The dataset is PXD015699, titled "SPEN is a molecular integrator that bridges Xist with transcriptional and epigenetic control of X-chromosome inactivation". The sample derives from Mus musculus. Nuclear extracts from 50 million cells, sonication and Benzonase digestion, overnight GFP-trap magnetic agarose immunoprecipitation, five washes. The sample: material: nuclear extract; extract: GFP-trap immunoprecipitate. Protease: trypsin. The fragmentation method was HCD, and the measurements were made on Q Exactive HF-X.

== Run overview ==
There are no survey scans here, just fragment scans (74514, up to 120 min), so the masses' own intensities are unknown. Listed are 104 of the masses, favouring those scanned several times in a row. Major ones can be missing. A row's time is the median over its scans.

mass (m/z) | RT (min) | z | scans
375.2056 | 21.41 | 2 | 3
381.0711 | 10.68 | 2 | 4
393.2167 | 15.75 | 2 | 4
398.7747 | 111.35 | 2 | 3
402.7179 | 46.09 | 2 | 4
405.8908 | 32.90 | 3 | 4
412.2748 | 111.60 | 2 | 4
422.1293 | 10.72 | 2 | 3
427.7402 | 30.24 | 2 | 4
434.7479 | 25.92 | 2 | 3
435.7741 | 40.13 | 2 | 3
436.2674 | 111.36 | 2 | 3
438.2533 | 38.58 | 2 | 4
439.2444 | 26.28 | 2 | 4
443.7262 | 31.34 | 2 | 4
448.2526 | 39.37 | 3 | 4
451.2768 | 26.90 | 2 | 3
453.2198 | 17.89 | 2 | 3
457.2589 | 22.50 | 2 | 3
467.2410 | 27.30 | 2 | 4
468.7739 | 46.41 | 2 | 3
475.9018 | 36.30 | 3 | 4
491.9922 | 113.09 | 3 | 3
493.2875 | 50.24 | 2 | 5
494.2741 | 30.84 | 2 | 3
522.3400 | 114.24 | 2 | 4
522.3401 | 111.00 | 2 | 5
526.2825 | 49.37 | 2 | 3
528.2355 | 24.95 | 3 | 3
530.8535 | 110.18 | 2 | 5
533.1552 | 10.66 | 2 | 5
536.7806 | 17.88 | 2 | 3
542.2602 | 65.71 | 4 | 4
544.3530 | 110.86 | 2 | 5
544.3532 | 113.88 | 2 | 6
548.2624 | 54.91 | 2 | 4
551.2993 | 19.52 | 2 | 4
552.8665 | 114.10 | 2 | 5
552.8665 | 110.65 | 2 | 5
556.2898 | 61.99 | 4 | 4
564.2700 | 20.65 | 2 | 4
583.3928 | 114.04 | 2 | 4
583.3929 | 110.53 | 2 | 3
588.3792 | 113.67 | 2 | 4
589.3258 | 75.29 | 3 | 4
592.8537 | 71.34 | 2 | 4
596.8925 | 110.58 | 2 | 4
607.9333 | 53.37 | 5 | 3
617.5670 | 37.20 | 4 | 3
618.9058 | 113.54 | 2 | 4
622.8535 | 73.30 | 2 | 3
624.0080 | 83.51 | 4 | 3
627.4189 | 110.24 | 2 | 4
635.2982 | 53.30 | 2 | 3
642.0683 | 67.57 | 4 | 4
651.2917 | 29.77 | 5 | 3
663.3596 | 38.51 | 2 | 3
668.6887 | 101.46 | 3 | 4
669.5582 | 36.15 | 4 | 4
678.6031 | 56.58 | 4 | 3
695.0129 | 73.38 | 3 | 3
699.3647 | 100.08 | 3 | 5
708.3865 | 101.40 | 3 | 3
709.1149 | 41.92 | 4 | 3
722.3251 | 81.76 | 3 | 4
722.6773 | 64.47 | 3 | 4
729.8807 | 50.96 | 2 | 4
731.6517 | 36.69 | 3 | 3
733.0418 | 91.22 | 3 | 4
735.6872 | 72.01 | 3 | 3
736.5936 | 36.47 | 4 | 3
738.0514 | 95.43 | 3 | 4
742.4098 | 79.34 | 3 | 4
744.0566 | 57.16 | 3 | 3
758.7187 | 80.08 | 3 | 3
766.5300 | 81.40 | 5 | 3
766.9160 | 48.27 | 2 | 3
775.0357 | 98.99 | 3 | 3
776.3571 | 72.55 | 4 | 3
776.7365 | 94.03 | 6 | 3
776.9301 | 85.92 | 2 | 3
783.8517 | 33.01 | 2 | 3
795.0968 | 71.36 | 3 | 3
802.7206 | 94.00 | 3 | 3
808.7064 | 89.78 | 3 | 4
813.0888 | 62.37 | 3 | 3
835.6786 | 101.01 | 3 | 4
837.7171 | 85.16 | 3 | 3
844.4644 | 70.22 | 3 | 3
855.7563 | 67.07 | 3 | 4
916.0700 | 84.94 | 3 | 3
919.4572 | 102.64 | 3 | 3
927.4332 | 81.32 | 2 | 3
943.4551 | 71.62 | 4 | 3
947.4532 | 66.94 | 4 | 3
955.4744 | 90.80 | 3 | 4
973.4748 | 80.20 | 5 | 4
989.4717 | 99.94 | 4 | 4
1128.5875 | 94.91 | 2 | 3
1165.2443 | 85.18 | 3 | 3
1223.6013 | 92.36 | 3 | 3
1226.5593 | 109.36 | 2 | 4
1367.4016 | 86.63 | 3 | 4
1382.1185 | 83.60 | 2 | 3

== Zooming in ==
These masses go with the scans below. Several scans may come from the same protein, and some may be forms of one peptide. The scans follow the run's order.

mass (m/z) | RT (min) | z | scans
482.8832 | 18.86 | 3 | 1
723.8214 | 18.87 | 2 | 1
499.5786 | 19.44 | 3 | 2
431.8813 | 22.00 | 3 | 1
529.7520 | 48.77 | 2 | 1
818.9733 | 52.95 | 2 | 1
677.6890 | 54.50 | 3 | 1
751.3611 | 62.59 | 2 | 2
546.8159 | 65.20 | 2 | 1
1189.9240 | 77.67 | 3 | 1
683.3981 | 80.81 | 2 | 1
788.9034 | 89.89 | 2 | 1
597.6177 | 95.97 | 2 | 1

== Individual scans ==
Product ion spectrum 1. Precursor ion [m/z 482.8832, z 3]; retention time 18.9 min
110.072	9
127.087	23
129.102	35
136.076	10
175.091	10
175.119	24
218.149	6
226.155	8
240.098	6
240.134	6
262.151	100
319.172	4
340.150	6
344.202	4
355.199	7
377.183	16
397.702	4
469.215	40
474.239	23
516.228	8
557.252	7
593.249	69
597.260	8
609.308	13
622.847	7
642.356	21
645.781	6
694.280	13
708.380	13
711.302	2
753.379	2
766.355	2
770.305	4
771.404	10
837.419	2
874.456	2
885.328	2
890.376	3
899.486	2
Matched peaks: 175.119 is y1 +R, 262.151 is y2 +S, 377.183 is y3 +D, 597.260 is y5 +GY, 753.379 is y6 +R, 516.228 is y8^2+ +YD, 694.280 is b6, 593.249 is b10^2+, 890.376 is b8-17, 136.076 is Imm-Y
ID: GSRDYDRGYDSR
Assignment confidence: very high, 99%
Other possibilities: none found
Protein: Eukaryotic translation initiation factor 4B (Eif4b, Q8BGD9)

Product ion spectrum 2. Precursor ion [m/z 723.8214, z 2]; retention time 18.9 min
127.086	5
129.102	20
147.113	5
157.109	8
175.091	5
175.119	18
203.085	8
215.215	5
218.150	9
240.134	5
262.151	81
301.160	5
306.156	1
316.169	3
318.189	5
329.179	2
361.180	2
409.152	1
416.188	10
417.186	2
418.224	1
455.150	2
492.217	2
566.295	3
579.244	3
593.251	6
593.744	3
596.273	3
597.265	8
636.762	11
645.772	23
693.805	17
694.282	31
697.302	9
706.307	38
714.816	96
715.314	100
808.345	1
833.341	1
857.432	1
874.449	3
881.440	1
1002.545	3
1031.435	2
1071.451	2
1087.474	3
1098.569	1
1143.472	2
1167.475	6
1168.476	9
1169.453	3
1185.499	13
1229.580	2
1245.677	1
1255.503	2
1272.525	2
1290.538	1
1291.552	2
Same neutral mass as scan 1, in a different charge state and at about the same time. Shared peaks include that scan's b6, b10^2+, y1, y2 and y5.
Matched peaks: 175.119 is y1 +R, 262.151 is y2 +S, 597.265 is y5 +GYD, 1031.435 is y8 +YDR, 301.160 is b3 +GSR, 416.188 is b4 +D, 579.244 is b5 +Y, 694.282 is b6 +D, 1185.499 is b10, 593.251 is b10^2+, 1272.525 is b11 +S, 636.762 is b11^2+, 157.109 is y1-18, 833.341 is b7-17, 417.186 is b7-17^2+, 1167.475 is b10-18, 1168.476 is b10-17, 1255.503 is b11-17, 714.816 is precursor-18^2+, 715.314 is precursor-17^2+, 492.217 is internal YDRG
ID: GSRDYDRGYDSR
Assignment confidence: very high, 99%
Other possibilities: none found
Protein: Eukaryotic translation initiation factor 4B (Eif4b, Q8BGD9)

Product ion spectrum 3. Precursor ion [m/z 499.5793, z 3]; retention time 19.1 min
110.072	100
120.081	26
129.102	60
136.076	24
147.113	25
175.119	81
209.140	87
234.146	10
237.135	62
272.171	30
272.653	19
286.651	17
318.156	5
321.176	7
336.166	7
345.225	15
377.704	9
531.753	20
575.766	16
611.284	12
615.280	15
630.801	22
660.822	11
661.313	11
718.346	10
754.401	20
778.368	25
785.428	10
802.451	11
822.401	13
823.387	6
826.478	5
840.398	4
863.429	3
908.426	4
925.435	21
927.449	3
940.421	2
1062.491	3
Matched peaks: 147.113 is y1 +K, 234.146 is y2 +S, 321.176 is y3 +S, 778.368 is y7, 925.435 is y8 +F, 630.801 is y11^2+ +PTH, 237.135 is b2 +HV, 286.651 is b5^2+ +PTH, 531.753 is b9^2+, 129.102 is y1-18, 209.140 is a2, 318.156 is internal PTH-18, 336.166 is internal PTH, 110.072 is Imm-H, 120.081 is Imm-F
ID: HVPTHFSQQNSSK
Assignment confidence: very high, 99%
Other possibilities: none found
Protein: Zinc finger protein AEBP2 (Aebp2, Q9Z248)

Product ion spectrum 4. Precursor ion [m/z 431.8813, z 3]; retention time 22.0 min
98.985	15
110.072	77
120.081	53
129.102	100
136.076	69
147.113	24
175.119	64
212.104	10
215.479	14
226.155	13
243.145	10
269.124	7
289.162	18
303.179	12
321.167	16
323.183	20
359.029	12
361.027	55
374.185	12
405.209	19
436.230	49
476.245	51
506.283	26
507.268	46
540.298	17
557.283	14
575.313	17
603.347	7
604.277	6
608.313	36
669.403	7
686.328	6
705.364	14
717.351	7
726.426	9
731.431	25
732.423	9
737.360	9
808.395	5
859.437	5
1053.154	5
Matched peaks: 175.119 is y1 +R, 289.162 is y2 +N, 436.230 is y3 +F, 507.268 is y4 +A, 608.313 is y5 +T, 737.360 is y6 +E, 808.395 is y7 +A, 323.183 is b3 +KGH, 557.283 is b5 +YA, 686.328 is b6 +E, 110.072 is Imm-H, 120.081 is Imm-F, 136.076 is Imm-Y
ID: KGHYAETAFNR
Assignment confidence: very high, 99%
Other possibilities: none found
Protein: Chromodomain-helicase-DNA-binding protein 8 (Chd8, Q09XV5)

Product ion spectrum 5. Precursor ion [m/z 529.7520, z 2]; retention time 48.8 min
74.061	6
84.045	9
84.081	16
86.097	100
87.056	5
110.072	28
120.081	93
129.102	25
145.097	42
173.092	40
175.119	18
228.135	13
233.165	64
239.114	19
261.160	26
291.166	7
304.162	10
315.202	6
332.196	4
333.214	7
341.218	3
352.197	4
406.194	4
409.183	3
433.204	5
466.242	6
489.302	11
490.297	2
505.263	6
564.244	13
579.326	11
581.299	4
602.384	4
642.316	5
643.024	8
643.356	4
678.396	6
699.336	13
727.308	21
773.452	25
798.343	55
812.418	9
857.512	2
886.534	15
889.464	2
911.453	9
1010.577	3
Matched peaks: 175.119 is y1 +R, 304.162 is y2 +E, 433.204 is y3 +E, 564.244 is y4 +M, 727.308 is y5 +Y, 798.343 is y6 +A, 261.160 is b2 +FL, 332.196 is b3 +A, 233.165 is a2, 84.045 is Imm-E-18, 86.097 is Imm-L/I, 120.081 is Imm-F
ID: FLAYMEER
Assignment confidence: very high, 99%
Other possibilities: none found
Protein: Chromodomain-helicase-DNA-binding protein 8 (Chd8, Q09XV5)
Further peaks fit a co-eluting peptide: TALGNLGVSVK/2 at m/z 529.81, with 173.092 is b2, 333.214 is y3, 489.302 is y5, 602.384 is y6, 773.452 is y8, 886.534 is y9

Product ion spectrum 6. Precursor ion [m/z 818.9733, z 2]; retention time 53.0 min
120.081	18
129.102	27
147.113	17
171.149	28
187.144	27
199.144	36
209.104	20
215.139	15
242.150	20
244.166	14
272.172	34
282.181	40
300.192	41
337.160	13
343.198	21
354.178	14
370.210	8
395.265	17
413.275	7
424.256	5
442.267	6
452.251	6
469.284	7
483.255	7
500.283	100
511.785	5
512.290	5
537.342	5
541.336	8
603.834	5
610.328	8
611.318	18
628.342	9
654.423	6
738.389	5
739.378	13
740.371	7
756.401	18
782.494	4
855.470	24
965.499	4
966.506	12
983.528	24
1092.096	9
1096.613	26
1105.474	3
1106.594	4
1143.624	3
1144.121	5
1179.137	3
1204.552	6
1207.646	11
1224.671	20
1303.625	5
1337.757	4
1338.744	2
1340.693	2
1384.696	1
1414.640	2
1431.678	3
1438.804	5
Matched peaks: 147.113 is y1 +K, 500.283 is y4 +PQQ, 628.342 is y5 +Q, 756.401 is y6 +Q, 855.470 is y7 +V, 983.528 is y8 +Q, 1096.613 is y9 +L, 1224.671 is y10 +Q, 1337.757 is y11 +I, 1438.804 is y12 +T, 199.144 is b2 +VV, 300.192 is b3 +T, 413.275 is b4 +I, 541.336 is b5 +Q, 654.423 is b6 +L, 129.102 is y1-18, 483.255 is y4-17, 611.318 is y5-17, 739.378 is y6-17, 966.506 is y8-17, 1207.646 is y10-17, 282.181 is b3-18, 395.265 is b4-18, 171.149 is a2, 187.144 is internal TI-28, 215.139 is internal TI, 242.150 is internal IQ, 343.198 is internal TIQ, 354.178 is internal QQP, 370.210 is internal QLQ, 442.267 is internal VTIQ
ID: VVTIQLQVQQPQQK
Assignment confidence: very high, 99%
Other possibilities: none found
Protein: Chromodomain-helicase-DNA-binding protein 8 (Chd8, Q09XV5)

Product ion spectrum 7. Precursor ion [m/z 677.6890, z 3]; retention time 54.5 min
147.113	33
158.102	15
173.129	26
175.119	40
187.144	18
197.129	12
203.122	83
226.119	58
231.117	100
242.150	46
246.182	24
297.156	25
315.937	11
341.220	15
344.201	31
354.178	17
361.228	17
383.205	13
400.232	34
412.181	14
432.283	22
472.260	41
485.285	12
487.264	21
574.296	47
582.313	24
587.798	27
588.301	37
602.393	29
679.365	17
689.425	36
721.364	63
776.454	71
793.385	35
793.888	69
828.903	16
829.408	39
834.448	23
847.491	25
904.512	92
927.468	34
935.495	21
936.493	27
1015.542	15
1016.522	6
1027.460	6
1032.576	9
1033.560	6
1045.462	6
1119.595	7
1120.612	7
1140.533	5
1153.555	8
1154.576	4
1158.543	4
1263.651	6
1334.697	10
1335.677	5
Matched peaks: 147.113 is y1 +K, 246.182 is y2 +V, 173.129 is y3^2+ +V, 432.283 is y4 +S, 602.393 is y6 +GL, 689.425 is y7 +S, 776.454 is y8 +S, 847.491 is y9 +A, 904.512 is y10 +G, 1032.576 is y11 +Q, 1119.595 is y12 +S, 1263.651 is y14 +GS, 1334.697 is y15 +A, 231.117 is b2 +MV, 344.201 is b3 +L, 472.260 is b4 +Q, 1015.542 is y11-17, 679.365 is b6-18, 203.122 is a2, 226.119 is internal QP, 242.150 is internal LQ, 297.156 is internal PQA, 341.220 is internal VLQ, 354.178 is internal QPQ
ID: MVLQPQAGSSQGASSGLSVVK
Assignment confidence: very high, 99%
Other possibilities: none found
Protein: Chromodomain-helicase-DNA-binding protein 8 (Chd8, Q09XV5)
Further peaks fit a co-eluting peptide: RRGPDHQPVMPQADALTLFSSPQR/4 at m/z 676.85, with 175.119 is y1, 400.232 is y3, 487.264 is y4, 574.296 is y5, 582.313 is b5, 721.364 is y6, 834.448 is y7, 935.495 is y8

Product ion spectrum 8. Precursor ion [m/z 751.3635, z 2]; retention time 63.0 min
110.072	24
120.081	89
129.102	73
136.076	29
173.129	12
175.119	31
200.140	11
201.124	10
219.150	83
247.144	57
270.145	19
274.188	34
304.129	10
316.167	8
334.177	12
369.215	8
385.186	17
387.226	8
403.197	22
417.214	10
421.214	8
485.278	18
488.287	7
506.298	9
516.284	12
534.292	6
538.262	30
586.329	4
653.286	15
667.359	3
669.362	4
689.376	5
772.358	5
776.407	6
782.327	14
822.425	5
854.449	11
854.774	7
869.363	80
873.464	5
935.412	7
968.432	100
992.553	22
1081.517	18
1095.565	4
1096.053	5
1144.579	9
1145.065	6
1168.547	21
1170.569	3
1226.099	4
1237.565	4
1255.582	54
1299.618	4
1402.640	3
Matched peaks: 175.119 is y1 +R, 538.262 is y4 +FSE, 653.286 is y5 +D, 782.327 is y6 +E, 869.363 is y7 +S, 968.432 is y8 +V, 1081.517 is y9 +I, 1168.547 is y10 +S, 1255.582 is y11 +S, 1402.640 is y12 +F, 247.144 is b2 +VF, 334.177 is b3 +S, 534.292 is b5 +SI, 1237.565 is y11-18, 316.167 is b3-18, 403.197 is b4-18, 516.284 is b5-18, 219.150 is a2, 506.298 is a5, 173.129 is internal SI-28, 201.124 is internal SI, 387.226 is internal SSIV, 120.081 is Imm-F
ID: VFSSIVSEDFSER
Assignment confidence: moderate, 75%
Other possibilities: something else (very low, 25%)

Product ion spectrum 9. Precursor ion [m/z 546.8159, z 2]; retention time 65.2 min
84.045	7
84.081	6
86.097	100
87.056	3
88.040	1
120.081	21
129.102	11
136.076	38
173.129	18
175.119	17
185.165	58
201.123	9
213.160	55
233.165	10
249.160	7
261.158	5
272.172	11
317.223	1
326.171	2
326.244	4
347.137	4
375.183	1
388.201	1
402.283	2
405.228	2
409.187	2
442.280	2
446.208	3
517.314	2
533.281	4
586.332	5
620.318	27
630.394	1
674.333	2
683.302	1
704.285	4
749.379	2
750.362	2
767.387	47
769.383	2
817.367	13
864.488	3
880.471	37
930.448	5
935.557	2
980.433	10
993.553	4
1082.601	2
Matched peaks: 175.119 is y1 +R, 405.228 is y3 +MV, 533.281 is y4 +Q, 620.318 is y5 +S, 767.387 is y6 +F, 880.471 is y7 +I, 993.553 is y8 +L, 213.160 is b2 +VL, 326.244 is b3 +I, 388.201 is y3-17, 749.379 is y6-18, 750.362 is y6-17, 185.165 is a2, 233.165 is internal IF-28, 261.158 is internal IF, 347.137 is internal SQM, 446.208 is internal SQMV, 84.045 is Imm-Q-17, 86.097 is Imm-L/I, 120.081 is Imm-F
ID: VLIFSQMVR
Assignment confidence: very high, 99%
Other possibilities: none found
Protein: Chromodomain-helicase-DNA-binding protein 8 (Chd8, Q09XV5) (or a close relative)

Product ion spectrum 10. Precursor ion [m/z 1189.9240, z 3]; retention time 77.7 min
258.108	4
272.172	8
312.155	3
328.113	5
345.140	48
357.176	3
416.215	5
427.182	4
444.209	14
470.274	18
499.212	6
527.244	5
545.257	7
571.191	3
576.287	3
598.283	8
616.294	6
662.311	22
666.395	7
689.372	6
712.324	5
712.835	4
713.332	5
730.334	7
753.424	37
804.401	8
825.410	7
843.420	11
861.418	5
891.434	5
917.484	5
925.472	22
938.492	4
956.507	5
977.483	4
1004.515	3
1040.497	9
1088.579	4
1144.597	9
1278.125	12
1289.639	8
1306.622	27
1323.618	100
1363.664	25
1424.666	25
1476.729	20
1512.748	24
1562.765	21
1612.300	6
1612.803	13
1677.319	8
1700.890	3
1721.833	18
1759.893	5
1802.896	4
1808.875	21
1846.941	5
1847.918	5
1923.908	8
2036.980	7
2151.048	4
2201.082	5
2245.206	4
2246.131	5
Matched peaks: 272.172 is y2 +PR, 470.274 is y4 +PT, 666.395 is y6 +PV, 753.424 is y7 +S, 925.472 is y9 +GD, 1040.497 is y10 +D, 1323.618 is y13 +PGE, 662.311 is y13^2+, 1424.666 is y14 +T, 712.835 is y14^2+, 1721.833 is y17 +PSL, 861.418 is y17^2+, 1808.875 is y18 +S, 1923.908 is y19 +D, 2036.980 is y20 +L, 1278.125 is y25^2+, 1306.622 is y26^2+ +G, 1476.729 is y30^2+, 1562.765 is y32^2+ +TA, 1612.300 is y33^2+ +V, 345.140 is b3 +SQE, 444.209 is b4 +V, 545.257 is b5 +T, 616.294 is b6 +A, 730.334 is b8 +GG, 843.420 is b9 +I, 956.507 is b10 +L, 1759.893 is b18, 1846.941 is b19 +S, 328.113 is b3-17, 427.182 is b4-17, 527.244 is b5-18, 598.283 is b6-18, 712.324 is b8-18, 825.410 is b9-18, 938.492 is b10-18, 416.215 is a4, 258.108 is internal QE, 357.176 is internal QEV, 713.332 is y14^2+ iso1, 1612.803 is y33^2+ iso1
ID: SQEVTAGGILGPGNHLLDSPSLTPGEDGDSPVPTPR
Assignment confidence: very high, 99%
Other possibilities: none found
Protein: Chromodomain-helicase-DNA-binding protein 8 (Chd8, Q09XV5)

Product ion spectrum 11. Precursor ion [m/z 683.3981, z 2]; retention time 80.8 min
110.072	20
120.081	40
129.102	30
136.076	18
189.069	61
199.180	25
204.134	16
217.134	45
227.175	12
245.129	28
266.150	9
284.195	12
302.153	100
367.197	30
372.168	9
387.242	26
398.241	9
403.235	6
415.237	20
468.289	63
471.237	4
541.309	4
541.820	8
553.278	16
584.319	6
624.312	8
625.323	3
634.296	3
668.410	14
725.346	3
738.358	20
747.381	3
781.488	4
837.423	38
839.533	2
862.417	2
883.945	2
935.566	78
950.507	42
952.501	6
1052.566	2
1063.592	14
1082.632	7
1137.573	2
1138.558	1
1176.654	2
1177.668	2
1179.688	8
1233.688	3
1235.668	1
Matched peaks: 468.289 is y4, 668.410 is y6 +SI, 781.488 is y7 +L, 935.566 is y9 +PG, 1082.632 is y10 +F, 541.820 is y10^2+, 1179.688 is y11 +P, 266.150 is b3-18, 120.081 is Imm-F
ID: VSPFPGLSIPVPR
Assignment confidence: very high, 99%
Other possibilities: none found
Protein: a variant or close relative of Chromodomain-helicase-DNA-binding protein 8 (Chd8, Q09XV5)
Further peaks fit a co-eluting peptide: MGLIIVNAWYGK/2 at m/z 682.87, with 189.069 is b2, 204.134 is y2, 302.153 is b3, 367.197 is y3, 415.237 is b4, 553.278 is y4, 624.312 is y5, 738.358 is y6, 837.423 is y7, 950.507 is y8, 1063.592 is y9, 1233.688 is y11

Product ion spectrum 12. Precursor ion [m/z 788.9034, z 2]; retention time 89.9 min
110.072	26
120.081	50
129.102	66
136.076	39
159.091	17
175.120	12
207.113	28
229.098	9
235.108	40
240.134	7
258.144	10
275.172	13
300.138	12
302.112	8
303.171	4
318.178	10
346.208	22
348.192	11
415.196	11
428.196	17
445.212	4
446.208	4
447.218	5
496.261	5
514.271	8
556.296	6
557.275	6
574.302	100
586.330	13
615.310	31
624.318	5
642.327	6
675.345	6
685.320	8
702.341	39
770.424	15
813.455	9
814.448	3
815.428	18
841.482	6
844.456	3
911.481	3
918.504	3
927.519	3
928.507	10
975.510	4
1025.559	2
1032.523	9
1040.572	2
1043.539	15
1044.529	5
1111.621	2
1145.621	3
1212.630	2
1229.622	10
Matched peaks: 318.178 is y3 +NGK, 447.218 is y4 +E, 615.310 is y6 +PA, 702.341 is y7 +S, 815.428 is y8 +I, 928.507 is y9 +L, 1043.539 is y10 +D, 1229.622 is y11 +W, 235.108 is b2 +SF, 348.192 is b3 +I, 129.102 is y1-18, 685.320 is y7-17, 911.481 is y9-17, 207.113 is a2, 415.196 is internal IWD, 120.081 is Imm-F, 159.091 is Imm-W
ID: SFIWDLISPAENGK
Assignment confidence: very high, 99%
Other possibilities: none found
Protein: Chromodomain-helicase-DNA-binding protein 8 (Chd8, Q09XV5)

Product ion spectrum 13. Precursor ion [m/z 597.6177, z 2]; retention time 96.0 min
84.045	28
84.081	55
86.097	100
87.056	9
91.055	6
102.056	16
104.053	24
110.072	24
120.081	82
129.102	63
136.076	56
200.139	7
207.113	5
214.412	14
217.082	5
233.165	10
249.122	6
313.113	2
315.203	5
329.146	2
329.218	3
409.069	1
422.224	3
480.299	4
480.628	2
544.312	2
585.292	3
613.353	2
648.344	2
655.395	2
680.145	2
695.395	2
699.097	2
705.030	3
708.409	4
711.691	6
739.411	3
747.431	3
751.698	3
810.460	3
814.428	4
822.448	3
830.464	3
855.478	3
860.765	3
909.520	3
Matched peaks: no ion series assigned
ID: unknown

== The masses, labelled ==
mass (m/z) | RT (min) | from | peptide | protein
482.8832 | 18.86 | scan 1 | GSRDYDRGYDSR | Eif4b
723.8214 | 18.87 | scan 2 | GSRDYDRGYDSR | Eif4b
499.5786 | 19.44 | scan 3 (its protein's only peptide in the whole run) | HVPTHFSQQNSSK | Aebp2 (rests on one peptide)
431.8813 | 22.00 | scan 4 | KGHYAETAFNR | Chd8
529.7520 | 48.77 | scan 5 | FLAYMEER | Chd8
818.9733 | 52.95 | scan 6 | VVTIQLQVQQPQQK | Chd8
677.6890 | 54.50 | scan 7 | MVLQPQAGSSQGASSGLSVVK | Chd8
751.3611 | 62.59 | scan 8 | VFSSIVSEDFSER (uncertain) | -
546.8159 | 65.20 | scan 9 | VLIFSQMVR | Chd8 (or a close relative)
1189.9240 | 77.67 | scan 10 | SQEVTAGGILGPGNHLLDSPSLTPGEDGDSPVPTPR | Chd8
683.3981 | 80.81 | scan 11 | VSPFPGLSIPVPR | a variant or close relative of Chd8
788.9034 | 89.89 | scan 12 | SFIWDLISPAENGK | Chd8
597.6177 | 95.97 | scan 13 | unknown | -

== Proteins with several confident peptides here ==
- Scans 4, 5, 6, 7, 9, 10, 11 and 12: 8 peptides of Chromodomain-helicase-DNA-binding protein 8 (Chd8, Q09XV5) or of its close relatives.